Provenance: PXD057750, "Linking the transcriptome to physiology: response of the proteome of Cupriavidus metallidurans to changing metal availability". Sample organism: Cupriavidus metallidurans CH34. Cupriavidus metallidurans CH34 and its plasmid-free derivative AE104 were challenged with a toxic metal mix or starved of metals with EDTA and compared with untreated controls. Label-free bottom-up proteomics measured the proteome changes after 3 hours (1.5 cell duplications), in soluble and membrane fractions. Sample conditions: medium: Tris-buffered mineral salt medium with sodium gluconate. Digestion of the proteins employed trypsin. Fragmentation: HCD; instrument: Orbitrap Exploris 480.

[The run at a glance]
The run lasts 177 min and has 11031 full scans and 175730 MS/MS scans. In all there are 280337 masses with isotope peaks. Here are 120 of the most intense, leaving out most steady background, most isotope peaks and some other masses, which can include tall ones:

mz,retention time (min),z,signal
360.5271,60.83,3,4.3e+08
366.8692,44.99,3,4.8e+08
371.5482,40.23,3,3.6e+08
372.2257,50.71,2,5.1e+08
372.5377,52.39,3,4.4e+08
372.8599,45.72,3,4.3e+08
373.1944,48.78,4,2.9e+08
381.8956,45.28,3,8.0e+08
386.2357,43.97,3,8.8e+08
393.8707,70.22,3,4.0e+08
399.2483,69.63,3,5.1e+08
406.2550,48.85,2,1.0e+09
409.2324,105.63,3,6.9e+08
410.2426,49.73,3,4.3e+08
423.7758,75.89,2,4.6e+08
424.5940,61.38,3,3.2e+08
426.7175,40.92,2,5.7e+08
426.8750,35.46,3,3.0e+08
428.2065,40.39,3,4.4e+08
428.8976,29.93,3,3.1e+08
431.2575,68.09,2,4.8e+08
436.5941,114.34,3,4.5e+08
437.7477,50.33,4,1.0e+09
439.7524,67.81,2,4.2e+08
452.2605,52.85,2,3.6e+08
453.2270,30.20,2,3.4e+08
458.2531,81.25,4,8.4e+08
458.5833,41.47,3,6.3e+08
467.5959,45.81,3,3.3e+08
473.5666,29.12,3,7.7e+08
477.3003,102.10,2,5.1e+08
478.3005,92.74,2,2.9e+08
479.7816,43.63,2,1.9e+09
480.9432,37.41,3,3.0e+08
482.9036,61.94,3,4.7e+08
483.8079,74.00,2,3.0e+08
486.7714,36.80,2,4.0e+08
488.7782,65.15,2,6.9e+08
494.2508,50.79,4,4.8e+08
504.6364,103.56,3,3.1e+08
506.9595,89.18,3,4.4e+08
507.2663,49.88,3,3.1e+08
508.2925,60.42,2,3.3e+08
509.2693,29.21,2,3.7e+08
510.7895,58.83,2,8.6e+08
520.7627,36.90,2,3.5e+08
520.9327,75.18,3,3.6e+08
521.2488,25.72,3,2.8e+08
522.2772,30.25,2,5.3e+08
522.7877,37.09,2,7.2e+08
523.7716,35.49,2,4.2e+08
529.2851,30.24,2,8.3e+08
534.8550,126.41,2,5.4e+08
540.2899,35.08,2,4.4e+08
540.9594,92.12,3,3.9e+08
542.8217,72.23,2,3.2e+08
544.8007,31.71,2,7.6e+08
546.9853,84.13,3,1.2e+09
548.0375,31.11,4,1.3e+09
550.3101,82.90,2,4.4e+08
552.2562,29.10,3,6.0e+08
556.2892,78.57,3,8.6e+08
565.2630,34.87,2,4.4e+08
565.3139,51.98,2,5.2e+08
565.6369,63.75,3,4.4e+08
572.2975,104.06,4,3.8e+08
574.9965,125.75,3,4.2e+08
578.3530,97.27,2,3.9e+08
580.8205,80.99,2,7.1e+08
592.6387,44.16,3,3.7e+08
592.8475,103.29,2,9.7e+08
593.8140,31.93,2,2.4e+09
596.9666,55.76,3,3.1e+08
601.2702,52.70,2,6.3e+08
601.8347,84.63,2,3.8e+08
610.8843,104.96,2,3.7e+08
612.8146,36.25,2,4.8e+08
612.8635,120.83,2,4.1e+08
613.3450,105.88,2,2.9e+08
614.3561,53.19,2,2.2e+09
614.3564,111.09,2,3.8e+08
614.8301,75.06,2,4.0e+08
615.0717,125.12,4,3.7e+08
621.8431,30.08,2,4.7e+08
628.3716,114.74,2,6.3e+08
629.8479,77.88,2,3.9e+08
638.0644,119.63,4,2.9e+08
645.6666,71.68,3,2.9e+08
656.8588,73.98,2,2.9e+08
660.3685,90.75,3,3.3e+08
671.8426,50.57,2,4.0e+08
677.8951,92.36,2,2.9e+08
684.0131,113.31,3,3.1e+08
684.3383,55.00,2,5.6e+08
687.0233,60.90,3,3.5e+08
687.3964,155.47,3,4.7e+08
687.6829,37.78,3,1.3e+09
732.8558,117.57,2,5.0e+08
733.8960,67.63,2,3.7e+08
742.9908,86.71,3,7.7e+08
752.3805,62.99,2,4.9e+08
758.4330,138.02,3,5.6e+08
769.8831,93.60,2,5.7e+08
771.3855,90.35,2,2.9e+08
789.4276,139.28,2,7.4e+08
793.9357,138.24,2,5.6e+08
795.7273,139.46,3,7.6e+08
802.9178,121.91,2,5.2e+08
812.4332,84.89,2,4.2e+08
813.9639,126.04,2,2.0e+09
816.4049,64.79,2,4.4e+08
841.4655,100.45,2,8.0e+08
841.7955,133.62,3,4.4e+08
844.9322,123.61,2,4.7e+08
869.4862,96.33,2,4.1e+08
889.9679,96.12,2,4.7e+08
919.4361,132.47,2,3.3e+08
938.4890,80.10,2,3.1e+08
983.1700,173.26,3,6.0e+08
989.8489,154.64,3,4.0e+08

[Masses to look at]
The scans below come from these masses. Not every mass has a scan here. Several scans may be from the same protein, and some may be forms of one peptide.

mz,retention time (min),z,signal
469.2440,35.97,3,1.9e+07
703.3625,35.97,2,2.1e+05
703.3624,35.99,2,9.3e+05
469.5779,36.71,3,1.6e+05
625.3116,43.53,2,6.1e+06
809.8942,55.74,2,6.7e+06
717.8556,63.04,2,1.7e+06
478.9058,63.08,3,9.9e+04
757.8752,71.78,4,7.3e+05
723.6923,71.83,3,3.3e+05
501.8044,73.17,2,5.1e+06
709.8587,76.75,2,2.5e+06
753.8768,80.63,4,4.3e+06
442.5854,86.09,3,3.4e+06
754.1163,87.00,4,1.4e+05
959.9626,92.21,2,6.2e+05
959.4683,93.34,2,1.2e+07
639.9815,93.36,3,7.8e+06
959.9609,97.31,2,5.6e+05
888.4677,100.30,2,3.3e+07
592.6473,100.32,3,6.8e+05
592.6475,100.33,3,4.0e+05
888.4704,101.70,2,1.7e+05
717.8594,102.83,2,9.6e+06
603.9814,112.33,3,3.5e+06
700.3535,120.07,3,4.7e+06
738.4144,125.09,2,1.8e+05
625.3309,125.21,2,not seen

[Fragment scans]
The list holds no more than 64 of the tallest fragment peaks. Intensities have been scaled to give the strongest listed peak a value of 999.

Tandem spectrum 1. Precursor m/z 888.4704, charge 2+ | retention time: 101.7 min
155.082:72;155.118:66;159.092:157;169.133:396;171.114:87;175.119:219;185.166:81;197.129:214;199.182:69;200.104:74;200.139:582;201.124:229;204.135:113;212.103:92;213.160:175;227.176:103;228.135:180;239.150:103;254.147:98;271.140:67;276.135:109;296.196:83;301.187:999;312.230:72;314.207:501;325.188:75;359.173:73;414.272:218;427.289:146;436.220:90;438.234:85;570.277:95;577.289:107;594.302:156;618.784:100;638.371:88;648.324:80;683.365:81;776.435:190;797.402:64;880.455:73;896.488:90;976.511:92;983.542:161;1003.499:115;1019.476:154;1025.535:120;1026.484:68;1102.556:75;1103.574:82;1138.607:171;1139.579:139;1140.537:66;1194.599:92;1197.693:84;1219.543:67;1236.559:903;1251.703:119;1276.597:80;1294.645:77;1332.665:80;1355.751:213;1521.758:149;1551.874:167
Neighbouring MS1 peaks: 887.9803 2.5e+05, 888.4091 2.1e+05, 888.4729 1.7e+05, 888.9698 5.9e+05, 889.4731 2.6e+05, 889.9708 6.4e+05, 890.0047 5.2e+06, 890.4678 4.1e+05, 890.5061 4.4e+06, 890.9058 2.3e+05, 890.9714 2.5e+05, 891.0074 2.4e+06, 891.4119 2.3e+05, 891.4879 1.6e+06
Peaks accounted for:
m/z 175.119: y_1 +R
m/z 594.302: y_6
m/z 1236.559: y_14
m/z 618.784: y_14++
m/z 201.124: b_2 +SL
m/z 314.207: b_3 +L
m/z 427.289: b_4 +L
m/z 1219.543: y_14-NH3
m/z 296.196: b_3-H2O
Peptide call: SLLLIPGTGGGTDAGYAGR 90%

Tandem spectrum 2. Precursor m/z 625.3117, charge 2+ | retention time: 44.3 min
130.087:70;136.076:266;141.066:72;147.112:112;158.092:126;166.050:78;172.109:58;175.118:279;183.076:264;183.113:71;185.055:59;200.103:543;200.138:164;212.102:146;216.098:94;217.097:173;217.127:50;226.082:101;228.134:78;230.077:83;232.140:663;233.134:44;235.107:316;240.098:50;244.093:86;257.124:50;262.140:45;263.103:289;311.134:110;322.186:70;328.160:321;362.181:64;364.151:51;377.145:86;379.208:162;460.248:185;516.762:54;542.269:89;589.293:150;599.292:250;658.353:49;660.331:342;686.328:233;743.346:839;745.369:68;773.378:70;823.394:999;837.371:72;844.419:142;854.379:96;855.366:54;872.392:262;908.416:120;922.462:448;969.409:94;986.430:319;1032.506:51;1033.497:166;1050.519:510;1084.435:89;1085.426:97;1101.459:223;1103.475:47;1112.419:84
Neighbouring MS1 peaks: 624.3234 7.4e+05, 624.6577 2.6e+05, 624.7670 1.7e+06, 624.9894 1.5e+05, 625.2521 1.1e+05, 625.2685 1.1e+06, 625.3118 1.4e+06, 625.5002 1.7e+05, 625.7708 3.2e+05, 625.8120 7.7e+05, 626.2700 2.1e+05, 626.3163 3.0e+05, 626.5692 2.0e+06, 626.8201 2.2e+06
Peaks accounted for:
m/z 175.118: y_1 +R
m/z 232.140: y_2 +G
m/z 460.248: y_4 +LD
m/z 589.293: y_5 +E
m/z 660.331: y_6 +A
m/z 823.394: y_7 +Y
m/z 922.462: y_8 +V
m/z 1050.519: y_9 +Q
m/z 200.103: b_2 +AQ
m/z 328.160: b_3 +Q
m/z 158.092: y_1-NH3
m/z 1032.506: y_9-H2O
m/z 1033.497: y_9-NH3
m/z 516.762: y_9-H2O++
m/z 183.076: b_2-NH3
m/z 311.134: b_3-NH3
m/z 172.109: a_2
m/z 200.138: internal QV-CO
m/z 228.134: internal QV
m/z 235.107: internal YA
m/z 257.124: internal QQ
m/z 364.151: internal YAE
m/z 136.076: Imm-Y
Peptide call: AQQVYAELDGR 99%
Further peaks fit a co-eluting peptide: FDNEGSGYGFR (2+, m/z 624.77): b_2 263.103, y_2 322.186, b_3 377.145, y_3 379.208, y_4 542.269, y_5 599.292, y_6 686.328, y_7 743.346, y_8 872.392, y_9 986.430, y_10 1101.459

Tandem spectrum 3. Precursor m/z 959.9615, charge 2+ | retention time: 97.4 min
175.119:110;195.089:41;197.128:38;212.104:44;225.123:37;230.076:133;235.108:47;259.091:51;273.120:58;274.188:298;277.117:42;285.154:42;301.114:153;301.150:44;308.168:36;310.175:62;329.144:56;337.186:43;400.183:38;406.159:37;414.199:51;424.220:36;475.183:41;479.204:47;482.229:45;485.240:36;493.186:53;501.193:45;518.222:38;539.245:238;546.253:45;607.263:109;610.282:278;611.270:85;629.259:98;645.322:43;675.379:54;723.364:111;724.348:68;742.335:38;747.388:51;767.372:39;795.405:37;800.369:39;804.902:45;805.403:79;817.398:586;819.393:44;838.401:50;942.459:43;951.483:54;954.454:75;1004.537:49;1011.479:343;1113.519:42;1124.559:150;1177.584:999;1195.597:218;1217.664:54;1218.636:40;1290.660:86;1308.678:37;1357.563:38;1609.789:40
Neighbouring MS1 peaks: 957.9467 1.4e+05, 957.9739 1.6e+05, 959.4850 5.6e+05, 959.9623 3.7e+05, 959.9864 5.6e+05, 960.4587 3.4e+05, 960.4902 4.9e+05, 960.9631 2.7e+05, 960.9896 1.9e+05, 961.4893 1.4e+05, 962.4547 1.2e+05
Peaks accounted for:
m/z 175.119: y_1 +R
m/z 274.188: y_2 +V
m/z 767.372: y_7
m/z 838.401: y_8 +A
m/z 951.483: y_9 +L
m/z 1177.584: y_11 +PE
m/z 1290.660: y_12 +I
m/z 230.076: b_3 +GGD
m/z 329.144: b_4 +V
m/z 501.193: b_6 +GN[Deamidated]
m/z 629.259: b_7 +Q
m/z 742.335: b_8 +I
m/z 301.150: a_4
m/z 301.114: internal GN[Deamidated]Q
m/z 400.183: internal VGN[Deamidated]Q
m/z 414.199: internal GN[Deamidated]QI
Peptide call: GGDVGN[Deamidated]QIPELASAYGDVR 98%

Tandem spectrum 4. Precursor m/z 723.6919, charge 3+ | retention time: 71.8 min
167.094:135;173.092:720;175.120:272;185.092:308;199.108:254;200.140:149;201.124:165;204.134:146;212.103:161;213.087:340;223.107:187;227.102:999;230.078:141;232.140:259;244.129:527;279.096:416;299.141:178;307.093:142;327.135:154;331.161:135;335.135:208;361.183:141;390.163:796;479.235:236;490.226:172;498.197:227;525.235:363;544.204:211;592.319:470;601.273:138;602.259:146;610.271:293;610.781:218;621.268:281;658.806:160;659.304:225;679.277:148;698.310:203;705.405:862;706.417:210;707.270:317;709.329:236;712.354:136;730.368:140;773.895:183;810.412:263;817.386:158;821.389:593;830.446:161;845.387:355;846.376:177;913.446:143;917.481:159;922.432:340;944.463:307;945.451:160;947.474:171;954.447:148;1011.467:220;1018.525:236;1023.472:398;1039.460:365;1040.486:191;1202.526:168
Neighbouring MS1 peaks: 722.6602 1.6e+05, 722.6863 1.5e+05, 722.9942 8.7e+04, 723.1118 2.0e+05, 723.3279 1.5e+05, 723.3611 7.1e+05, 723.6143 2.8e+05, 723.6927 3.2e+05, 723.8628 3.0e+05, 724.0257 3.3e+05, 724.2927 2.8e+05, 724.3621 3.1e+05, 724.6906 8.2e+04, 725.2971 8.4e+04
Peaks accounted for:
m/z 175.120: y_1 +R
m/z 232.140: y_2 +G
m/z 361.183: y_3 +E
m/z 490.226: y_4 +E
m/z 621.268: y_5 +M
m/z 821.389: y_7 +VT
m/z 922.432: y_8 +T
m/z 1023.472: y_9 +T
m/z 479.235: b_5
m/z 592.319: b_6 +L
m/z 705.405: b_7 +I
m/z 917.481: b_9 +PD
m/z 1018.525: b_10 +T
m/z 331.161: internal TQT
Peptide call: VNAGHLIPDTQTTVTMEEGR 99%

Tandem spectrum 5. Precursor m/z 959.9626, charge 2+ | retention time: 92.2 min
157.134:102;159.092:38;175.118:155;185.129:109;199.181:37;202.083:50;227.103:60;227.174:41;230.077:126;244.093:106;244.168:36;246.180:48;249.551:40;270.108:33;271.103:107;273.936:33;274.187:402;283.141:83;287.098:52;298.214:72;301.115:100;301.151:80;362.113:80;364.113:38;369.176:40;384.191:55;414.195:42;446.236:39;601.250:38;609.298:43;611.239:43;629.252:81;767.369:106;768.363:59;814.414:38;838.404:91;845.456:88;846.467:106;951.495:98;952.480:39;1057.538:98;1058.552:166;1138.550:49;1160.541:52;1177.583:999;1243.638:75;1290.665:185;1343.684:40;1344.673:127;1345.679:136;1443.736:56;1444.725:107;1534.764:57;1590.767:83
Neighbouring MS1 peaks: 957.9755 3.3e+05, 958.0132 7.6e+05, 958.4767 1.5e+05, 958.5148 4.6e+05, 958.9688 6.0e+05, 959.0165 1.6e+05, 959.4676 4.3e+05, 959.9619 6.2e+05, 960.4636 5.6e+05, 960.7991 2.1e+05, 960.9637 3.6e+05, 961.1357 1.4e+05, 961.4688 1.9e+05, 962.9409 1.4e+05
The same precursor as scan 3, but 5 min earlier. Recurring here: scan 3's b_7, y_1, y_2, y_7, y_8, y_9, y_11 and y_12.
Peaks accounted for:
m/z 175.118: y_1 +R
m/z 274.187: y_2 +V
m/z 446.236: y_4 +GD
m/z 609.298: y_5 +Y
m/z 767.369: y_7 +SA
m/z 838.404: y_8 +A
m/z 951.495: y_9 +L
m/z 1177.583: y_11 +PE
m/z 1290.665: y_12 +I
m/z 1590.767: y_15 +GN[Deamidated]Q
m/z 230.077: b_3 +GGD
m/z 629.252: b_7
m/z 611.239: b_7-H2O
m/z 202.083: a_3
m/z 157.134: internal LA-CO
m/z 185.129: internal LA
m/z 227.103: internal PE
m/z 244.093: internal N[Deamidated]Q
m/z 301.115: internal GN[Deamidated]Q
m/z 414.195: internal GN[Deamidated]QI
Peptide call: GGDVGN[Deamidated]QIPELASAYGDVR 65%; alternatively GGDVGNQ[Deamidated]IPELASAYGDVR 20%

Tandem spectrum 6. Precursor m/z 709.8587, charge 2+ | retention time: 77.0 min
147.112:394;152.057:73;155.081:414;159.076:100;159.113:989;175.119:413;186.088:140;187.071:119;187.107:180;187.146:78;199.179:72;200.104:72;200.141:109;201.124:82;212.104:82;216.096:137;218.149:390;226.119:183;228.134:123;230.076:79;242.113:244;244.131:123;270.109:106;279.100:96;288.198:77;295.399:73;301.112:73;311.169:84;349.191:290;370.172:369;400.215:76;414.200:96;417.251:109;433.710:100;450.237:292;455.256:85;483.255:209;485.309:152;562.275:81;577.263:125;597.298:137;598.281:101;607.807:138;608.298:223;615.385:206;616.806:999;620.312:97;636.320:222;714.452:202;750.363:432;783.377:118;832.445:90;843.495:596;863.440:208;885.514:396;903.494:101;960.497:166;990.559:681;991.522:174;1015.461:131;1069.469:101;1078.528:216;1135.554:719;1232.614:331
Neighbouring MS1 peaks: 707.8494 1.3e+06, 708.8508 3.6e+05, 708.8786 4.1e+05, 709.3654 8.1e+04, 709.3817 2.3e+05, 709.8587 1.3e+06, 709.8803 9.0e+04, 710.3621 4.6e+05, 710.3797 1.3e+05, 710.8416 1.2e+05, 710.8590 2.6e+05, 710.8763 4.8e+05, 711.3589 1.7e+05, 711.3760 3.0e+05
Peaks accounted for:
m/z 147.112: y_1 +K
m/z 218.149: y_2 +A
m/z 349.191: y_3 +M
m/z 450.237: y_4 +T
m/z 636.320: y_5 +W
m/z 750.363: y_6 +N
m/z 863.440: y_7 +L
m/z 1078.528: y_9 +SQ
m/z 1135.554: y_10 +G
m/z 1232.614: y_11 +P
m/z 616.806: y_11++
m/z 187.107: b_2 +SV
m/z 200.141: y_2-H2O
m/z 201.124: y_2-NH3
m/z 607.807: y_11-H2O++
m/z 608.298: y_11-NH3++
m/z 159.113: a_2
m/z 155.081: internal PG
m/z 216.096: internal SQ
m/z 228.134: internal LN
m/z 242.113: internal PGS
m/z 370.172: internal PGSQ
m/z 483.255: internal PGSQL
m/z 597.298: internal PGSQLN
Peptide call: SVPGSQLNWTMAK 99%
Further peaks fit a co-eluting peptide: ADDKFEVVVLER (2+, m/z 710.38): y_1 175.119, b_2 187.071, b_5 577.263, y_5 615.385, y_6 714.452, y_7 843.495, y_8 990.559

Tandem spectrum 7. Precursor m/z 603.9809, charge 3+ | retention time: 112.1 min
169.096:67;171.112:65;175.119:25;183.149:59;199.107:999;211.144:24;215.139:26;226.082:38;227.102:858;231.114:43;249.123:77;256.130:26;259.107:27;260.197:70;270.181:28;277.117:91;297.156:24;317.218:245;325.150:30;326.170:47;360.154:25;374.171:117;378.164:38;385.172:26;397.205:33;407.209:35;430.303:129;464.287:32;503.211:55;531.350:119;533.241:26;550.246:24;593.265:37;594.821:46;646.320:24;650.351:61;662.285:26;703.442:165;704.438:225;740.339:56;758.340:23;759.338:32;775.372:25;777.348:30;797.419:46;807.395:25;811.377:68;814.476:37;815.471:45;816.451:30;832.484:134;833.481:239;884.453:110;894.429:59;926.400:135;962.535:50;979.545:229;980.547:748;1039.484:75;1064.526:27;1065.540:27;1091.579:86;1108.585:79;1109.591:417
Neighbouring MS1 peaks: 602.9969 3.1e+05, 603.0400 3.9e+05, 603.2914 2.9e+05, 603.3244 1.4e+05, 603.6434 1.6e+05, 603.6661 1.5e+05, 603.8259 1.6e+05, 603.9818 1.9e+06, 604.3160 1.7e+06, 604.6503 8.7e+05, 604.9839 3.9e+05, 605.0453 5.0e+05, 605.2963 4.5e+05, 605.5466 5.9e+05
Peaks accounted for:
m/z 175.119: y_1 +R
m/z 807.395: y_7
m/z 894.429: y_8 +S
m/z 1064.526: y_10 +GL
m/z 171.112: b_2 +AV
m/z 270.181: b_3 +V
Peptide call: AVVLESFGLSGFGYHAR 90%

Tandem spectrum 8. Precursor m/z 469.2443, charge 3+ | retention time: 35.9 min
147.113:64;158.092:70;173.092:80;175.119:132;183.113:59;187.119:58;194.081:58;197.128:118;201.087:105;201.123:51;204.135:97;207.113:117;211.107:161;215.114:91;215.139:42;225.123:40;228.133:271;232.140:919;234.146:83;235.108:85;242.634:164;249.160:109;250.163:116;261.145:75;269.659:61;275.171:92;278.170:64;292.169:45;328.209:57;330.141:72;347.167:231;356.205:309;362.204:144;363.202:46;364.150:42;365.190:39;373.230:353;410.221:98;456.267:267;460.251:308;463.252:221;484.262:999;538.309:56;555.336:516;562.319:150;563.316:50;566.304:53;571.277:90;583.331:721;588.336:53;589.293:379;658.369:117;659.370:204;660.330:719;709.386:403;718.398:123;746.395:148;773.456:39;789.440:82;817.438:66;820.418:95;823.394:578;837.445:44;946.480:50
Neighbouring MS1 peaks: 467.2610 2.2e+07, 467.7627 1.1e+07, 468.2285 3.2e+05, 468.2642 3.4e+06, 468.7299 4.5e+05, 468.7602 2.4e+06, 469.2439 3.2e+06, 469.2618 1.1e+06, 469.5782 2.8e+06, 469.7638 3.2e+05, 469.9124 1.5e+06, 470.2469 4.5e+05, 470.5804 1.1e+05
Compared with scan 2, this peptide measures about 156.10 Da heavier. Recurring here: that scan's y_1, y_2, y_4, y_5, y_6 and y_7. Shifted by that mass: that scan's b_2 to 356.205 (b_3 here), b_3 to 484.262 (b_4 here).
Peaks accounted for:
m/z 175.119: y_1 +R
m/z 232.140: y_2 +G
m/z 347.167: y_3 +D
m/z 460.251: y_4 +L
m/z 589.293: y_5 +E
m/z 660.330: y_6 +A
m/z 823.394: y_7 +Y
m/z 356.205: b_3 +RAQ
m/z 484.262: b_4 +Q
m/z 242.634: b_4++
m/z 583.331: b_5 +V
m/z 292.169: b_5++
m/z 746.395: b_6 +Y
m/z 817.438: b_7 +A
m/z 946.480: b_8 +E
m/z 158.092: y_1-NH3
m/z 215.114: y_2-NH3
m/z 330.141: y_3-NH3
m/z 566.304: b_5-NH3
m/z 365.190: b_6-NH3++
m/z 328.209: a_3
m/z 456.267: a_4
m/z 555.336: a_5
m/z 718.398: a_6
m/z 789.440: a_7
m/z 173.092: internal AE-CO
m/z 201.087: internal AE
m/z 207.113: internal YA-CO
m/z 235.108: internal YA
m/z 364.150: internal YAE
Peptide call: RAQQVYAELDGR 99%
Further peaks fit a co-eluting peptide: VQFVTSAGK (2+, m/z 468.76): y_1 147.113, y_2 204.135, b_2 228.133, y_3 275.171, y_4 362.204, y_5 463.252, y_6 562.319, y_7 709.386, y_8 837.445

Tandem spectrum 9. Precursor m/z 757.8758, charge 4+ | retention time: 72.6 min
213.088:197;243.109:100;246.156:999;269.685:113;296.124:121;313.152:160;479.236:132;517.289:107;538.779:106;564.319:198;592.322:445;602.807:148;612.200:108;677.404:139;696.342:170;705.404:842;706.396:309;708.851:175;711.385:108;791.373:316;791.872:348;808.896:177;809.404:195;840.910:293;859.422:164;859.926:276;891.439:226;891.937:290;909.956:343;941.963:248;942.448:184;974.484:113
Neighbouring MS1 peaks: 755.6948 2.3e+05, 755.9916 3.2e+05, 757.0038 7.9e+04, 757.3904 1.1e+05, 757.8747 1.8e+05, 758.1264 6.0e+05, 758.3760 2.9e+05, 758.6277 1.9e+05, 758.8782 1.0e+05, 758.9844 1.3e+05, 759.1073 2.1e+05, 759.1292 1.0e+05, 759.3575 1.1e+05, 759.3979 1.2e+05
Against scan 4, the neutral mass is about 859.42 Da heavier. Shared peaks include scan 4's b_5, b_6 and b_7.
Peaks accounted for:
m/z 246.156: y_2 +AR
m/z 602.807: y_11++
m/z 791.373: y_14++ +TM[Oxidation]E
m/z 840.910: y_15++ +V
m/z 891.439: y_16++ +T
m/z 941.963: y_17++ +T
m/z 479.236: b_5
m/z 592.322: b_6 +L
m/z 705.404: b_7 +I
m/z 909.956: y_17-CH4SO++
m/z 213.088: internal PD
m/z 243.109: internal NAG
m/z 791.872: y_14++ 13C
m/z 891.937: y_16++ 13C
Peptide call: VNAGHLIPDTQTTVTM[Oxidation]EEGRPAYVADAR 90%

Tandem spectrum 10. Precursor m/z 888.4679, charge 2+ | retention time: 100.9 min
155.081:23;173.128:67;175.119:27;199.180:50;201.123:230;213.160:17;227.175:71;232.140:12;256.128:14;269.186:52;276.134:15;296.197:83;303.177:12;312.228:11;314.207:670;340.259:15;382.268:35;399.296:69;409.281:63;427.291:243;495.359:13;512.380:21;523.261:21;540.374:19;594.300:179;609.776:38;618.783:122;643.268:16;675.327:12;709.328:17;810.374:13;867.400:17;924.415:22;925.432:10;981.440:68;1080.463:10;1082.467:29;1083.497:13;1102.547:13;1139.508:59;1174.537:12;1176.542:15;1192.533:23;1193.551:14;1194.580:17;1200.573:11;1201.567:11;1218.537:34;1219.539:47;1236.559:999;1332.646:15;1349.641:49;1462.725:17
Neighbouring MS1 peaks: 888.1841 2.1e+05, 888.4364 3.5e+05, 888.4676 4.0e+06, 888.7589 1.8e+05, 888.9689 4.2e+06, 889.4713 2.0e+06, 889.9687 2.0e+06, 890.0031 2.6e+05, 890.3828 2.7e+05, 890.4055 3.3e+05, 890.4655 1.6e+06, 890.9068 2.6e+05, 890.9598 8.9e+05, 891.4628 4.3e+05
Same precursor as scan 1. Shared peaks include scan 1's b_2, b_3, b_4, y_1, y_6, y_14 and y_14++.
Peaks accounted for:
m/z 175.119: y_1 +R
m/z 232.140: y_2 +G
m/z 303.177: y_3 +A
m/z 523.261: y_5 +GY
m/z 594.300: y_6 +A
m/z 709.328: y_7 +D
m/z 810.374: y_8 +T
m/z 867.400: y_9 +G
m/z 924.415: y_10 +G
m/z 981.440: y_11 +G
m/z 1139.508: y_13 +GT
m/z 1236.559: y_14 +P
m/z 618.783: y_14++
m/z 1349.641: y_15 +I
m/z 675.327: y_15++
m/z 1462.725: y_16 +L
m/z 201.123: b_2 +SL
m/z 314.207: b_3 +L
m/z 427.291: b_4 +L
m/z 540.374: b_5 +I
m/z 1219.539: y_14-NH3
m/z 609.776: y_14-H2O++
m/z 296.197: b_3-H2O
m/z 409.281: b_4-H2O
m/z 173.128: a_2
m/z 399.296: a_4
m/z 512.380: a_5
m/z 155.081: internal PG
m/z 199.180: internal LL-CO
m/z 227.175: internal LL
m/z 256.128: internal PGT
m/z 340.259: internal LLL
Peptide call: SLLLIPGTGGGTDAGYAGR 99%

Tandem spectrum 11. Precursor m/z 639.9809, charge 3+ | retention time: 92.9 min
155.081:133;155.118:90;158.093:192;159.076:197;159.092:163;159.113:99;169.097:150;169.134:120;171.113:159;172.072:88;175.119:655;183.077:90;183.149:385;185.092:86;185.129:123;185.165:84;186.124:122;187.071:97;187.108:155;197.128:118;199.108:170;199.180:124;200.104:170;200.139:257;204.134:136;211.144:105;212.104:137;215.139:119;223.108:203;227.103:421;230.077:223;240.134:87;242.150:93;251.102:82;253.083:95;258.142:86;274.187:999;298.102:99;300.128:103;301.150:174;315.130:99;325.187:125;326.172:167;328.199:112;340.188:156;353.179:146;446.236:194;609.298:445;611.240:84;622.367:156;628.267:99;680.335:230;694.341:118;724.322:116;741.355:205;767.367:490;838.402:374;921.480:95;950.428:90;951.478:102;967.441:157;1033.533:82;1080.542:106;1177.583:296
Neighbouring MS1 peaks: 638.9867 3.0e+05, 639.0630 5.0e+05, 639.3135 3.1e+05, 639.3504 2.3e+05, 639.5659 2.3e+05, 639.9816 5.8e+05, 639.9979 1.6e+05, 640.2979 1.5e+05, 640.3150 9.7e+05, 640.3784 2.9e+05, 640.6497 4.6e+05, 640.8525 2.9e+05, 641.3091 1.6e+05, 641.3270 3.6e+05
Against scan 3, the neutral mass is about 0.99 Da lighter. Shared peaks include scan 3's b_3, y_1, y_2, y_7 and y_11. Shifted by that mass: that scan's b_7 to 628.267, b_8 to 741.355.
Peaks accounted for:
m/z 175.119: y_1 +R
m/z 274.187: y_2 +V
m/z 446.236: y_4 +GD
m/z 609.298: y_5 +Y
m/z 680.335: y_6 +A
m/z 767.367: y_7 +S
m/z 1177.583: y_11
m/z 230.077: b_3 +GGD
m/z 628.267: b_7
m/z 741.355: b_8 +I
m/z 838.402: b_9 +P
m/z 967.441: b_10 +E
m/z 158.093: y_1-NH3
m/z 611.240: b_7-NH3
m/z 724.322: b_8-NH3
m/z 950.428: b_10-NH3
m/z 159.076: internal AS
m/z 172.072: internal GN
m/z 183.149: internal IP-CO
m/z 185.129: internal LA
m/z 199.108: internal PE-CO
m/z 211.144: internal IP
m/z 227.103: internal PE
m/z 242.150: internal QI
m/z 300.128: internal GNQ
m/z 340.188: internal IPE
Peptide call: GGDVGNQIPELASAYGDVR 99%

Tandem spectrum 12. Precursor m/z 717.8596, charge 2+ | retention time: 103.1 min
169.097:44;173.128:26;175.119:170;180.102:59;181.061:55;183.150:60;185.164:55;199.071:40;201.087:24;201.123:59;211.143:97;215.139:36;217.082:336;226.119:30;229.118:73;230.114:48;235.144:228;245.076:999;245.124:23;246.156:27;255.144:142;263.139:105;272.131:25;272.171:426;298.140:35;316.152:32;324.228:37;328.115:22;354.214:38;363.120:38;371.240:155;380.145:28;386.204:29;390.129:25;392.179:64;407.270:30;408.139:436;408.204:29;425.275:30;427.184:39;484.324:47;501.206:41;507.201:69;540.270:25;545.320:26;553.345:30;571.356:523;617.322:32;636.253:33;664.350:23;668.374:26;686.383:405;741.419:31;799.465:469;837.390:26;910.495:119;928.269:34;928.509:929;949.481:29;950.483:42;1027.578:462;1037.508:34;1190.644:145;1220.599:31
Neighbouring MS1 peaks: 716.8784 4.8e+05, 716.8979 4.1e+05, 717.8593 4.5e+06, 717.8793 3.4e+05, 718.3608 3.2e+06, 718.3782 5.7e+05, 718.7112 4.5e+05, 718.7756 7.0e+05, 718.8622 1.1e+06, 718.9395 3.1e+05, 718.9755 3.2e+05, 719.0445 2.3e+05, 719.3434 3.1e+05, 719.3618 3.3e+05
Peaks accounted for:
m/z 175.119: y_1 +R
m/z 272.171: y_2 +P
m/z 371.240: y_3 +V
m/z 484.324: y_4 +I
m/z 571.356: y_5 +S
m/z 686.383: y_6 +D
m/z 799.465: y_7 +L
m/z 928.509: y_8 +E
m/z 1027.578: y_9 +V
m/z 1190.644: y_10 +Y
m/z 245.076: b_2 +DE
m/z 408.139: b_3 +Y
m/z 636.253: b_5 +VE
m/z 255.144: y_2-NH3
m/z 354.214: y_3-NH3
m/z 553.345: y_5-H2O
m/z 668.374: y_6-H2O
m/z 910.495: y_8-H2O
m/z 390.129: b_3-H2O
m/z 217.082: a_2
m/z 380.145: a_3
m/z 173.128: internal SI-CO
m/z 201.123: internal SI
m/z 229.118: internal VE
m/z 235.144: internal YV-CO
m/z 263.139: internal YV
m/z 298.140: internal LDS-H2O
m/z 316.152: internal LDS
m/z 392.179: internal EYV
Peptide call: DEYVELDSIVPR 99%

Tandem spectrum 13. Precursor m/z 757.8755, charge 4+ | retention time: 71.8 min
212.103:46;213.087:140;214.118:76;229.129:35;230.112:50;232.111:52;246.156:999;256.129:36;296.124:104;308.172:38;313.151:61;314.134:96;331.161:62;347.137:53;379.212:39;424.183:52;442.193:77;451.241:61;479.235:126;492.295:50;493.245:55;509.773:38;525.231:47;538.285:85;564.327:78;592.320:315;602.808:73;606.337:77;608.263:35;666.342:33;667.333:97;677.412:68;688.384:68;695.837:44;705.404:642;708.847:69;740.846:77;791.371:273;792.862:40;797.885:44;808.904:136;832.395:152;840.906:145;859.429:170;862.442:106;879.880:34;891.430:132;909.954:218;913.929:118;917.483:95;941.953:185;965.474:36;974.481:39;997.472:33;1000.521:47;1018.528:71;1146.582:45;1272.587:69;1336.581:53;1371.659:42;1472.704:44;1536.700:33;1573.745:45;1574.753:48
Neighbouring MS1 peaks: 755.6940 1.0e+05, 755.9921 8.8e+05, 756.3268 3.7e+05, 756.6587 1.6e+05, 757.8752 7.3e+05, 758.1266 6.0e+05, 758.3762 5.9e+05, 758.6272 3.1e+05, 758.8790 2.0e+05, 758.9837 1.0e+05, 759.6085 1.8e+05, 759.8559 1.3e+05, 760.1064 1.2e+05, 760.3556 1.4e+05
Same precursor as scan 9. The peaks in common include that scan's b_6, b_7, y_2, y_11++, y_14++, y_15++, y_16++ and y_17++.
Peaks accounted for:
m/z 246.156: y_2 +AR
m/z 862.442: y_8
m/z 538.285: y_10++ +GR
m/z 602.808: y_11++ +E
m/z 667.333: y_12++ +E
m/z 740.846: y_13++ +M[Oxidation]
m/z 791.371: y_14++ +T
m/z 840.906: y_15++ +V
m/z 891.430: y_16++ +T
m/z 941.953: y_17++ +T
m/z 214.118: b_2 +VN
m/z 479.235: b_5 +AGH
m/z 592.320: b_6 +L
m/z 705.404: b_7 +I
m/z 917.483: b_9 +PD
m/z 1018.528: b_10 +T
m/z 509.773: b_10++
m/z 1146.582: b_11 +Q
m/z 229.129: y_2-NH3
m/z 708.847: y_13-CH4SO++
m/z 808.904: y_15-CH4SO++
m/z 832.395: y_15-NH3++
m/z 859.429: y_16-CH4SO++
m/z 909.954: y_17-CH4SO++
m/z 688.384: b_7-NH3
m/z 1000.521: b_10-H2O
m/z 997.472: b_19-NH3++
m/z 451.241: a_5
m/z 564.327: a_6
m/z 677.412: a_7
m/z 212.103: internal TQ-H2O
m/z 213.087: internal PD
m/z 230.112: internal TQ
m/z 296.124: internal PDT-H2O
m/z 308.172: internal GHL
m/z 313.151: internal TQT-H2O
m/z 314.134: internal PDT
m/z 331.161: internal TQT
m/z 379.212: internal AGHL
m/z 442.193: internal PDTQ
Peptide call: VNAGHLIPDTQTTVTM[Oxidation]EEGRPAYVADAR 99%

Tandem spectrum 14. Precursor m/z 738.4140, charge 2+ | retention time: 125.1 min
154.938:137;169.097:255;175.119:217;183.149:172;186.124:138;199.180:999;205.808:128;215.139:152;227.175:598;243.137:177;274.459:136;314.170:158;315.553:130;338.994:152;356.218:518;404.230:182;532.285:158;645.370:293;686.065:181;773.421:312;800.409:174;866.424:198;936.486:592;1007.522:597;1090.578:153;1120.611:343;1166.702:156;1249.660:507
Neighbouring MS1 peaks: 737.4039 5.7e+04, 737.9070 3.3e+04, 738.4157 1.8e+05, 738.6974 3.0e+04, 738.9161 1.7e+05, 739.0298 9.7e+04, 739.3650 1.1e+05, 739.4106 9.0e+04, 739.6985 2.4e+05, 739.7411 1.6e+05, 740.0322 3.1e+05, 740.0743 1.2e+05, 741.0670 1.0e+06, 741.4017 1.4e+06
Peaks accounted for:
m/z 175.119: y_1 +R
m/z 404.230: y_3 +QT
m/z 532.285: y_4 +Q
m/z 645.370: y_5 +L
m/z 773.421: y_6 +Q
m/z 936.486: y_7 +Y
m/z 1007.522: y_8 +A
m/z 1120.611: y_9 +L
m/z 1249.660: y_10 +E
m/z 227.175: b_2 +LI
m/z 356.218: b_3 +E
m/z 199.180: a_2
m/z 314.170: internal ELA
Peptide call: LIELAYQLQQTR 99%

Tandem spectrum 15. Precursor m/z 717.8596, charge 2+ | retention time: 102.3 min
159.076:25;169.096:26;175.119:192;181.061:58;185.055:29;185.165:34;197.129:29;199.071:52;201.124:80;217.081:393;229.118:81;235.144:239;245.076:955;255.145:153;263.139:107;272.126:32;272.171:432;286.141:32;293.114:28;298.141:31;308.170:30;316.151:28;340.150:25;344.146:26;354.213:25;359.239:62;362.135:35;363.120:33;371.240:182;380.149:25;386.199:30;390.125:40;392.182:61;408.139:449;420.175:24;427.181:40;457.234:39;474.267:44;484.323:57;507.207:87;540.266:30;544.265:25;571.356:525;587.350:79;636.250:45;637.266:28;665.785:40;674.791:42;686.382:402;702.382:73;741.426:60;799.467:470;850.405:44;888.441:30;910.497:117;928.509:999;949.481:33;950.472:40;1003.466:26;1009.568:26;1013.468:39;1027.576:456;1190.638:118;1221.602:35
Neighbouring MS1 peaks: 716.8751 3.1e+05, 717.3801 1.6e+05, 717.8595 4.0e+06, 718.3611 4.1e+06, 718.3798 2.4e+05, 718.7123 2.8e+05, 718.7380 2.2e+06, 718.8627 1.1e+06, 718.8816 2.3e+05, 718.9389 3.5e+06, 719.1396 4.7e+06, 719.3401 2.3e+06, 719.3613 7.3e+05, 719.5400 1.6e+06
The same precursor as scan 12. Recurring here: scan 12's y_3, y_4, y_5, y_6, y_7, y_8, y_9 and y_10.
Peaks accounted for:
m/z 175.119: y_1 +R
m/z 272.171: y_2 +P
m/z 371.240: y_3 +V
m/z 484.323: y_4 +I
m/z 571.356: y_5 +S
m/z 686.382: y_6 +D
m/z 799.467: y_7 +L
m/z 928.509: y_8 +E
m/z 1027.576: y_9 +V
m/z 1190.638: y_10 +Y
m/z 245.076: b_2 +DE
m/z 408.139: b_3 +Y
m/z 507.207: b_4 +V
m/z 636.250: b_5 +E
m/z 255.145: y_2-NH3
m/z 354.213: y_3-NH3
m/z 910.497: y_8-H2O
m/z 1009.568: y_9-H2O
m/z 390.125: b_3-H2O
m/z 217.081: a_2
m/z 197.129: internal VP
m/z 201.124: internal SI
m/z 229.118: internal VE
m/z 235.144: internal YV-CO
m/z 263.139: internal YV
m/z 293.114: internal EY
m/z 298.141: internal LDS-H2O
m/z 316.151: internal LDS
m/z 392.182: internal EYV
Peptide call: DEYVELDSIVPR 99%
Further peaks fit a co-eluting peptide: VAIDHHAAC[Carbamidomethyl]GGDSGIYGIHLGQEDLDDADLDAIR (5+, m/z 718.74): y_3 359.239, y_4 474.267, y_5 587.350, y_8 888.441, y_9 1003.466

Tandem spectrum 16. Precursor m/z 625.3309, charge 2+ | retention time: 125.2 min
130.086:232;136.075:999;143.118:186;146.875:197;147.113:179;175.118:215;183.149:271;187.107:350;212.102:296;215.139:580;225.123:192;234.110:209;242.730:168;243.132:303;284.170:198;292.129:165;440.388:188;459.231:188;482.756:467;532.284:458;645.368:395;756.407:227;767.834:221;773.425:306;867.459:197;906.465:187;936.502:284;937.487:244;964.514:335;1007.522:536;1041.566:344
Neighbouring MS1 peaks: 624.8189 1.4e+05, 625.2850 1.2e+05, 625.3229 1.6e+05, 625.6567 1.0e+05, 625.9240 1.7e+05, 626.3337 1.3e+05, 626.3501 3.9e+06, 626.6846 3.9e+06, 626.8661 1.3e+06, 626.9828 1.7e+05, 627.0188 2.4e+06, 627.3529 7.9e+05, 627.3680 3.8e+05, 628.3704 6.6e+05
Against scan 14, this peptide measures about 226.17 Da lighter. Recurring here: scan 14's y_1, y_4, y_5, y_6, y_7 and y_8.
Peaks accounted for:
m/z 175.118: y_1 +R
m/z 532.284: y_4 +QQT
m/z 645.368: y_5 +L
m/z 773.425: y_6 +Q
m/z 936.502: y_7 +Y
m/z 1007.522: y_8 +A
m/z 243.132: b_2 +EL
m/z 756.407: y_6-NH3
m/z 225.123: b_2-H2O
m/z 215.139: a_2
m/z 292.129: internal YQ
m/z 136.075: Imm-Y
Peptide call: ELAYQLQQTR 99%

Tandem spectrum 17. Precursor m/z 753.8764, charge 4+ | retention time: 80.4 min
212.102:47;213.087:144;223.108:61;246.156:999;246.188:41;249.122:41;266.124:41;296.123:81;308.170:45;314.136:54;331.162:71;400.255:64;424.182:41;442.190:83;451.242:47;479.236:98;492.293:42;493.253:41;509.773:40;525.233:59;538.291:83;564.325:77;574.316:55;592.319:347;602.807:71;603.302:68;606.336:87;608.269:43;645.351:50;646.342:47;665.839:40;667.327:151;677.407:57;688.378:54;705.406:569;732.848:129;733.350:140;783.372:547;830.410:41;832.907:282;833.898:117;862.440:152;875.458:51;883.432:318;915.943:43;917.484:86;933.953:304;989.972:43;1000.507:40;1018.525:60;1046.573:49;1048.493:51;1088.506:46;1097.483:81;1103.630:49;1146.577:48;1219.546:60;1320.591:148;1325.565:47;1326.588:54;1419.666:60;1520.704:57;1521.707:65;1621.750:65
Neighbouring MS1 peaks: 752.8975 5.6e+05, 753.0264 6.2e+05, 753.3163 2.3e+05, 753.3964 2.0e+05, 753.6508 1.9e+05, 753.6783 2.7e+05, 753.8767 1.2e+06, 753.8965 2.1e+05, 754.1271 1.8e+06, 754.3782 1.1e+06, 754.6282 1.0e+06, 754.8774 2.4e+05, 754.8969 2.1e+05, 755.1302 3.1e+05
Against scan 13, this peptide measures about 16.00 Da lighter. Recurring here: scan 13's b_10, b_10++, b_11, y_2, y_8, y_10++, y_11++ and y_12++. Moved by the same mass, divided by the ion's charge: that scan's y_13++ to 732.848, y_14++ to 783.372, y_15++ to 832.907, y_16++ to 883.432, y_17++ to 933.953.
Peaks accounted for:
m/z 246.156: y_2 +AR
m/z 862.440: y_8
m/z 538.291: y_10++ +GR
m/z 602.807: y_11++ +E
m/z 667.327: y_12++ +E
m/z 732.848: y_13++ +M
m/z 783.372: y_14++ +T
m/z 832.907: y_15++ +V
m/z 883.432: y_16++ +T
m/z 933.953: y_17++ +T
m/z 479.236: b_5
m/z 592.319: b_6 +L
m/z 705.406: b_7 +I
m/z 917.484: b_9 +PD
m/z 1018.525: b_10 +T
m/z 509.773: b_10++
m/z 1146.577: b_11 +Q
m/z 574.316: b_6-H2O
m/z 688.378: b_7-NH3
m/z 665.839: b_13-H2O++
m/z 451.242: a_5
m/z 564.325: a_6
m/z 677.407: a_7
m/z 213.087: internal PD
m/z 266.124: internal AGH
m/z 296.123: internal PDT-H2O
m/z 308.170: internal GHL
m/z 314.136: internal PDT
m/z 331.162: internal TQT
m/z 442.190: internal PDTQ
m/z 733.350: y_13++ 13C
Peptide call: VNAGHLIPDTQTTVTMEEGRPAYVADAR 99%

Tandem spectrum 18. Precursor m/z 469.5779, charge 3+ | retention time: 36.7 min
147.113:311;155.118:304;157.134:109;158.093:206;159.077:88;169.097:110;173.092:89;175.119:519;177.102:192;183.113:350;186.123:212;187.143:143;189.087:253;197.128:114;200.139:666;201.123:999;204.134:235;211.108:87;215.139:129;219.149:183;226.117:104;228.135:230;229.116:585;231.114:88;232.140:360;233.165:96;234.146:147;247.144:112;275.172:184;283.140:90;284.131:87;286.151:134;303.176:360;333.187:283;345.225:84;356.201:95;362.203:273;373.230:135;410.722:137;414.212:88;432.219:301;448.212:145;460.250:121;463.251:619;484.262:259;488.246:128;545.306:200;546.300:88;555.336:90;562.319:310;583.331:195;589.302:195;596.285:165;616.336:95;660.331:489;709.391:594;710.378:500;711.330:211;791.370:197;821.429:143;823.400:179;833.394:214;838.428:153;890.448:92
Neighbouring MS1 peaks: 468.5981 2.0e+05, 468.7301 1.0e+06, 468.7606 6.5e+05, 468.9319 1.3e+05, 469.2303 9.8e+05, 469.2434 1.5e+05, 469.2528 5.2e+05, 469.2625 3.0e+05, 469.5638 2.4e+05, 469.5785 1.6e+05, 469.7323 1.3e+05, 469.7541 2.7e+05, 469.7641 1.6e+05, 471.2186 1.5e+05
Peaks accounted for:
m/z 175.119: y_1 +R
m/z 232.140: y_2 +G
m/z 460.250: y_4 +LD
m/z 660.331: y_6 +AE
m/z 823.400: y_7 +Y
m/z 356.201: b_3 +RAQ
m/z 484.262: b_4 +Q
m/z 583.331: b_5 +V
m/z 158.093: y_1-NH3
m/z 555.336: a_5
Peptide call: RAQQVYAELDGR via the M+1 peak 99%

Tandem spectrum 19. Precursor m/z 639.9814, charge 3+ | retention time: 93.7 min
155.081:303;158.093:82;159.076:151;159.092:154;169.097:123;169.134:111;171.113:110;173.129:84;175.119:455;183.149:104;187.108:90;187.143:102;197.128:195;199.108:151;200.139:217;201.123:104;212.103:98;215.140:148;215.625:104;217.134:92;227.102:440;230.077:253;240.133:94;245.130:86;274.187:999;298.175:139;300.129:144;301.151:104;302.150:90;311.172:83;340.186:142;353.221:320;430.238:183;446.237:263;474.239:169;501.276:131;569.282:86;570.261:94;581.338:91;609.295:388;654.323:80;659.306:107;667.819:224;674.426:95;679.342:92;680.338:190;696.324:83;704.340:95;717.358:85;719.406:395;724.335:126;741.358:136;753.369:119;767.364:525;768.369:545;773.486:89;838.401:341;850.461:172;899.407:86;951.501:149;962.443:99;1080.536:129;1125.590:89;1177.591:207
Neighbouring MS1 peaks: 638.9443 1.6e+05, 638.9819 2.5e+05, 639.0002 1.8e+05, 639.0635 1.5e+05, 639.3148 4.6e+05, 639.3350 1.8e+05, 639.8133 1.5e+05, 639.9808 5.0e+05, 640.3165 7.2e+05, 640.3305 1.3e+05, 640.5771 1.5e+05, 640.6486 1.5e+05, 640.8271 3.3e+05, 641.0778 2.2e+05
The same precursor as scan 11. Recurring here: scan 11's b_9, y_1, y_2, y_4, y_5, y_6, y_7 and y_11.
Peaks accounted for:
m/z 175.119: y_1 +R
m/z 274.187: y_2 +V
m/z 446.237: y_4 +GD
m/z 609.295: y_5 +Y
m/z 680.338: y_6 +A
m/z 767.364: y_7 +S
m/z 951.501: y_9 +LA
m/z 1177.591: y_11 +PE
m/z 230.077: b_3 +GGD
m/z 741.358: b_8
m/z 838.401: b_9 +P
m/z 1080.536: b_11 +EL
m/z 158.093: y_1-NH3
m/z 724.335: b_8-NH3
m/z 300.129: internal GNQ
m/z 340.186: internal IPE
Peptide call: GGDVGNQIPELASAYGDVR 99%

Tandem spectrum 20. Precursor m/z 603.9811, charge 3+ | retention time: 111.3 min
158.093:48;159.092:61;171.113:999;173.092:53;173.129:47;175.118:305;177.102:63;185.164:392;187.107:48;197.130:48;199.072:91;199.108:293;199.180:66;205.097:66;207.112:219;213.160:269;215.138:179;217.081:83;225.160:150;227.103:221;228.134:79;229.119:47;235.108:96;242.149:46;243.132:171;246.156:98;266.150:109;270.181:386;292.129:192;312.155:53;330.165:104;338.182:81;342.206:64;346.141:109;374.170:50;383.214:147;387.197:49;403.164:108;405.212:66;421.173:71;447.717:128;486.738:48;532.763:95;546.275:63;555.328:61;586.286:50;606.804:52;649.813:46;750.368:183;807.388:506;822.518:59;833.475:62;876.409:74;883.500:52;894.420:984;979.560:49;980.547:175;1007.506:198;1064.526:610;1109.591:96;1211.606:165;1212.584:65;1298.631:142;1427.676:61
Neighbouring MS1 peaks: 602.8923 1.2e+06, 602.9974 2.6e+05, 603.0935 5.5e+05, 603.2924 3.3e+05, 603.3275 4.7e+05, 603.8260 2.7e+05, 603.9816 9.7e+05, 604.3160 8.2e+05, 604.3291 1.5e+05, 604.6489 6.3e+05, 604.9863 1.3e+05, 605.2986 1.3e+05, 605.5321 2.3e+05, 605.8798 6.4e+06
The same precursor as scan 7. Shared peaks include that scan's b_2, b_3, y_1, y_7, y_8 and y_10.
Peaks accounted for:
m/z 175.118: y_1 +R
m/z 246.156: y_2 +A
m/z 383.214: y_3 +H
m/z 546.275: y_4 +Y
m/z 750.368: y_6 +FG
m/z 807.388: y_7 +G
m/z 894.420: y_8 +S
m/z 447.717: y_8++
m/z 1007.506: y_9 +L
m/z 1064.526: y_10 +G
m/z 532.763: y_10++
m/z 1211.606: y_11 +F
m/z 1298.631: y_12 +S
m/z 649.813: y_12++
m/z 1427.676: y_13 +E
m/z 171.113: b_2 +AV
m/z 270.181: b_3 +V
m/z 158.093: y_1-NH3
m/z 876.409: y_8-H2O
m/z 177.102: internal FG-CO
m/z 185.164: internal VL-CO
m/z 199.072: internal ES-H2O
m/z 205.097: internal FG
m/z 207.112: internal SF-CO
m/z 213.160: internal VL
m/z 215.138: internal LE-CO
m/z 217.081: internal ES
m/z 235.108: internal SF
m/z 243.132: internal LE
m/z 292.129: internal SFG
m/z 312.155: internal LES-H2O
m/z 330.165: internal LES
m/z 405.212: internal SFGL
m/z 421.173: internal ESFG
Peptide call: AVVLESFGLSGFGYHAR 99%

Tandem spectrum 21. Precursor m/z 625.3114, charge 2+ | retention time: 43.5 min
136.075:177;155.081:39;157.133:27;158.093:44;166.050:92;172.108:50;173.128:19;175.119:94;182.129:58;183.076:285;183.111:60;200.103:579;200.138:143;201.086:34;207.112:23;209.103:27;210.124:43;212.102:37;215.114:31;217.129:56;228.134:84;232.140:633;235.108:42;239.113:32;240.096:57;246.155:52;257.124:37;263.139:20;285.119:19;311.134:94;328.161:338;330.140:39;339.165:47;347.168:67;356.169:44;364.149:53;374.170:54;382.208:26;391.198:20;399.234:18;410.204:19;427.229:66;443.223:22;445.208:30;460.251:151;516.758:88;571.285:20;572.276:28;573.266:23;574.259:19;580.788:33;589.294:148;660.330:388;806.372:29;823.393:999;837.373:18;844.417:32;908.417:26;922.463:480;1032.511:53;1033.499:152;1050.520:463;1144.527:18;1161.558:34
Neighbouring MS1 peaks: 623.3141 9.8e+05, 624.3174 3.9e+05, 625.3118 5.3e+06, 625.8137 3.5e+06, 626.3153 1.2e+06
The same precursor as scan 2. The peaks in common include that scan's y_1, y_2, y_4, y_5, y_6, y_7, y_8 and y_9.
Peaks accounted for:
m/z 175.119: y_1 +R
m/z 232.140: y_2 +G
m/z 347.168: y_3 +D
m/z 460.251: y_4 +L
m/z 589.294: y_5 +E
m/z 660.330: y_6 +A
m/z 823.393: y_7 +Y
m/z 922.463: y_8 +V
m/z 1050.520: y_9 +Q
m/z 200.103: b_2 +AQ
m/z 328.161: b_3 +Q
m/z 427.229: b_4 +V
m/z 158.093: y_1-NH3
m/z 215.114: y_2-NH3
m/z 330.140: y_3-NH3
m/z 443.223: y_4-NH3
m/z 571.285: y_5-H2O
m/z 806.372: y_7-NH3
m/z 1032.511: y_9-H2O
m/z 1033.499: y_9-NH3
m/z 516.758: y_9-H2O++
m/z 1161.558: y_10-NH3
m/z 580.788: y_10-H2O++
m/z 183.076: b_2-NH3
m/z 311.134: b_3-NH3
m/z 410.204: b_4-NH3
m/z 573.266: b_5-NH3
m/z 172.108: a_2
m/z 399.234: a_4
m/z 200.138: internal QV-CO
m/z 201.086: internal AE
m/z 207.112: internal YA-CO
m/z 228.134: internal QV
m/z 235.108: internal YA
m/z 257.124: internal QQ
m/z 263.139: internal VY
m/z 364.149: internal YAE
m/z 391.198: internal QVY
m/z 136.075: Imm-Y
Peptide call: AQQVYAELDGR 99%

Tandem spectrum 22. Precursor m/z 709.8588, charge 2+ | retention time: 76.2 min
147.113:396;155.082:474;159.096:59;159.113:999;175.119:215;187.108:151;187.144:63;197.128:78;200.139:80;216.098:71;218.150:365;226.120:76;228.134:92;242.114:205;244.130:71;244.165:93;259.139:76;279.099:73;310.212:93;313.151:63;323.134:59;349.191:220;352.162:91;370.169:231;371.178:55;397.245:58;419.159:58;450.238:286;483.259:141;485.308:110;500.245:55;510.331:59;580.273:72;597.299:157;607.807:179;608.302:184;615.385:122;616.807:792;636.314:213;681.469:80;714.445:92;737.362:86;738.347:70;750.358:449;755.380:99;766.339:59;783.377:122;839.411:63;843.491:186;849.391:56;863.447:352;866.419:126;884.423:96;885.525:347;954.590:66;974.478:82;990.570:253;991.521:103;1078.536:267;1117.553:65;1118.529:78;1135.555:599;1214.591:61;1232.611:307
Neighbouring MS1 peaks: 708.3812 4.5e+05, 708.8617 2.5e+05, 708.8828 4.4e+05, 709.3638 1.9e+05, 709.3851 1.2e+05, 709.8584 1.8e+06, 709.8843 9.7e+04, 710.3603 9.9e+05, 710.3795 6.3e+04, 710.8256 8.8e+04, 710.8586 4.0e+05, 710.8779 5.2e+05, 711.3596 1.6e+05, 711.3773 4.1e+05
Same precursor as scan 6. The peaks in common include that scan's y_4, y_5, y_6, y_7, y_9, y_10, y_11 and y_11++.
Peaks accounted for:
m/z 147.113: y_1 +K
m/z 218.150: y_2 +A
m/z 349.191: y_3 +M
m/z 450.238: y_4 +T
m/z 636.314: y_5 +W
m/z 750.358: y_6 +N
m/z 863.447: y_7 +L
m/z 1078.536: y_9 +SQ
m/z 1135.555: y_10 +G
m/z 1232.611: y_11 +P
m/z 616.807: y_11++
m/z 187.108: b_2 +SV
m/z 200.139: y_2-H2O
m/z 974.478: y_8-NH3
m/z 1117.553: y_10-H2O
m/z 1118.529: y_10-NH3
m/z 1214.591: y_11-H2O
m/z 607.807: y_11-H2O++
m/z 608.302: y_11-NH3++
m/z 159.113: a_2
m/z 155.082: internal PG
m/z 197.128: internal VP
m/z 216.098: internal SQ
m/z 228.134: internal LN
m/z 242.114: internal PGS
m/z 370.169: internal PGSQ
m/z 483.259: internal PGSQL
m/z 597.299: internal PGSQLN
Peptide call: SVPGSQLNWTMAK 99%

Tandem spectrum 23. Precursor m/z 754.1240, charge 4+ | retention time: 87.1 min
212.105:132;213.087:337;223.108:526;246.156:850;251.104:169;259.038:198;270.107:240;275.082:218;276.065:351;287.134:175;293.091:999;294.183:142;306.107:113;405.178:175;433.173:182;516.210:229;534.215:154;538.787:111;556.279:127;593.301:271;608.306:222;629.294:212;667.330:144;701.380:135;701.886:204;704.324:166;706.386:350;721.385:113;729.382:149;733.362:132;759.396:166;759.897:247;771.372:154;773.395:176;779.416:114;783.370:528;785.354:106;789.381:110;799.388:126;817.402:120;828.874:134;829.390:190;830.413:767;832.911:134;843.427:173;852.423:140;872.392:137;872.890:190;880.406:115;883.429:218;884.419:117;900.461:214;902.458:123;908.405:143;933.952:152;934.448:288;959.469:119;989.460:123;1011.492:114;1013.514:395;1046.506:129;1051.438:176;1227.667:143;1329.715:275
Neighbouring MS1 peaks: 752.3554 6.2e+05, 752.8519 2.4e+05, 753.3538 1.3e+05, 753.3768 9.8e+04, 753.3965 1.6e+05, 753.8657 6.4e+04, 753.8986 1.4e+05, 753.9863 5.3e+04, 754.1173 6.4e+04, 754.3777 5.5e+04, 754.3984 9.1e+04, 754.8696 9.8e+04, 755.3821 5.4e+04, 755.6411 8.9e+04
Compared with scan 17, the neutral mass is about 0.99 Da heavier. Shared peaks include that scan's y_2, y_12++, y_14++, y_15++, y_16++ and y_17++. Moved by the same mass: that scan's b_6 to 593.301, b_7 to 706.386.
Peaks accounted for:
m/z 246.156: y_2 +AR
m/z 667.330: y_12++
m/z 783.370: y_14++ +TM
m/z 832.911: y_15++ +V
m/z 883.429: y_16++ +T
m/z 933.952: y_17++ +T
m/z 593.301: b_6
m/z 706.386: b_7 +I
m/z 900.461: b_9-H2O
m/z 989.460: b_19-H2O++
m/z 934.448: y_17++ 13C
Peptide call: VN[Deamidated]AGHLIPDTQTTVTMEEGRPAYVADAR 85%

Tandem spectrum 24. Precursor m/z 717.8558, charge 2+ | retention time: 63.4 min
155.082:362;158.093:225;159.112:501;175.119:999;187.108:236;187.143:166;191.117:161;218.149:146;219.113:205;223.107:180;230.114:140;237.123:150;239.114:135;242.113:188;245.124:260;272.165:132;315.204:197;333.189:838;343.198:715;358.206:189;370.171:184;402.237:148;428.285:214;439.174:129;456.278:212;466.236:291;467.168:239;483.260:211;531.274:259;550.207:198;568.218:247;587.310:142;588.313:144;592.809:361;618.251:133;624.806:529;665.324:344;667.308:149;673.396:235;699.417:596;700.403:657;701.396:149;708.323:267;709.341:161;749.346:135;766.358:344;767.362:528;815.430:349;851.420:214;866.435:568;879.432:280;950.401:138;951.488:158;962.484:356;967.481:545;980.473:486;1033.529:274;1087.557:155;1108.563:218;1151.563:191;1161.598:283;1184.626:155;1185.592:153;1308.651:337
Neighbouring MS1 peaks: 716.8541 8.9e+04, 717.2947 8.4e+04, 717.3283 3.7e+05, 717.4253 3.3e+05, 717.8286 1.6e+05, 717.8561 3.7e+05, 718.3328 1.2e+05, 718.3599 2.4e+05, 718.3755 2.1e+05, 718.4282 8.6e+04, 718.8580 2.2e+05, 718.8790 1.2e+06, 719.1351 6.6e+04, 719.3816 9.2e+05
Against scan 22, this peptide measures about 15.99 Da heavier. The peaks in common include that scan's b_2 and y_2. Shifted by that mass, divided by the ion's charge: that scan's y_4 to 466.236, y_6 to 766.358, y_7 to 879.432, y_10 to 1151.563, y_11++ to 624.806.
Peaks accounted for:
m/z 218.149: y_2 +AK
m/z 466.236: y_4 +TM[Oxidation]
m/z 766.358: y_6 +NW
m/z 879.432: y_7 +L
m/z 1151.563: y_10 +GSQ
m/z 624.806: y_11++ +P
m/z 187.108: b_2 +SV
m/z 402.237: y_4-CH4SO
m/z 588.313: y_5-CH4SO
m/z 1087.557: y_10-CH4SO
m/z 592.809: y_11-CH4SO++
m/z 665.324: y_12-H2O++
m/z 159.112: a_2
m/z 709.341: prec-NH3++
Peptide call: SVPGSQLNWTM[Oxidation]AK 99%

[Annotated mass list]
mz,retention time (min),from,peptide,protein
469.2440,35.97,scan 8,RAQQVYAELDGR,"Glutamate carboxypeptidase, metallopeptidase (Q1LDP4)"
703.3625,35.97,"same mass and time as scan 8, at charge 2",RAQQVYAELDGR,"Glutamate carboxypeptidase, metallopeptidase (Q1LDP4)"
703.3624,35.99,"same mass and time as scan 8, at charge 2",RAQQVYAELDGR,"Glutamate carboxypeptidase, metallopeptidase (Q1LDP4)"
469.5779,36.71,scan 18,RAQQVYAELDGR via the M+1 peak,"Glutamate carboxypeptidase, metallopeptidase (Q1LDP4)"
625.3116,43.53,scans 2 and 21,AQQVYAELDGR,"Glutamate carboxypeptidase, metallopeptidase (Q1LDP4)"
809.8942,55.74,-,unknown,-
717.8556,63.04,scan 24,SVPGSQLNWTM[Oxidation]AK,"Glutamate carboxypeptidase, metallopeptidase (Q1LDP4)"
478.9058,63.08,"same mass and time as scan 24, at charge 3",SVPGSQLNWTM[Oxidation]AK,"Glutamate carboxypeptidase, metallopeptidase (Q1LDP4)"
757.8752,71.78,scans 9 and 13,VNAGHLIPDTQTTVTM[Oxidation]EEGRPAYVADAR,"Glutamate carboxypeptidase, metallopeptidase (Q1LDP4)"
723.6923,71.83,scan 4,VNAGHLIPDTQTTVTMEEGR,"Glutamate carboxypeptidase, metallopeptidase (Q1LDP4)"
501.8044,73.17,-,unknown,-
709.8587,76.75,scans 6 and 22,SVPGSQLNWTMAK,"Glutamate carboxypeptidase, metallopeptidase (Q1LDP4)"
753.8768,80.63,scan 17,VNAGHLIPDTQTTVTMEEGRPAYVADAR,"Glutamate carboxypeptidase, metallopeptidase (Q1LDP4)"
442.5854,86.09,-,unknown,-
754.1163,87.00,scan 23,VN[Deamidated]AGHLIPDTQTTVTMEEGRPAYVADAR,"Glutamate carboxypeptidase, metallopeptidase (Q1LDP4)"
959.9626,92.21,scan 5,GGDVGN[Deamidated]QIPELASAYGDVR (uncertain),"Glutamate carboxypeptidase, metallopeptidase (Q1LDP4)"
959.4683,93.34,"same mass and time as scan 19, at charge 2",GGDVGNQIPELASAYGDVR,"Glutamate carboxypeptidase, metallopeptidase (Q1LDP4)"
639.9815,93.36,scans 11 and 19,GGDVGNQIPELASAYGDVR,"Glutamate carboxypeptidase, metallopeptidase (Q1LDP4)"
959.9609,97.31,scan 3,GGDVGN[Deamidated]QIPELASAYGDVR,"Glutamate carboxypeptidase, metallopeptidase (Q1LDP4)"
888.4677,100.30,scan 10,SLLLIPGTGGGTDAGYAGR,"Glutamate carboxypeptidase, metallopeptidase (Q1LDP4)"
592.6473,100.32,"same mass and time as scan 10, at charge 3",SLLLIPGTGGGTDAGYAGR,"Glutamate carboxypeptidase, metallopeptidase (Q1LDP4)"
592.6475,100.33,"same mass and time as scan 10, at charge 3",SLLLIPGTGGGTDAGYAGR,"Glutamate carboxypeptidase, metallopeptidase (Q1LDP4)"
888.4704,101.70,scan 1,SLLLIPGTGGGTDAGYAGR,"Glutamate carboxypeptidase, metallopeptidase (Q1LDP4)"
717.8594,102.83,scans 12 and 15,DEYVELDSIVPR,"Glutamate carboxypeptidase, metallopeptidase (Q1LDP4)"
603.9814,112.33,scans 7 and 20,AVVLESFGLSGFGYHAR,"Glutamate carboxypeptidase, metallopeptidase (Q1LDP4)"
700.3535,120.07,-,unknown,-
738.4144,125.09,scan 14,LIELAYQLQQTR,"Glutamate carboxypeptidase, metallopeptidase (Q1LDP4)"
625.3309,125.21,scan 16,ELAYQLQQTR,"Glutamate carboxypeptidase, metallopeptidase (Q1LDP4)"

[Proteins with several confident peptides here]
- Scans 1, 2, 3, 4, 5, 6, 7, 8, 9, 10, 11, 12, 13, 14, 15, 16, 17, 18, 19, 20, 21, 22, 23 and 24: 11 peptides of Glutamate carboxypeptidase, metallopeptidase (Rmet_4870, Q1LDP4). These scans cover residues 242-253, 258-289, 307-334, 341-371 and 375-403 of its 417 residues.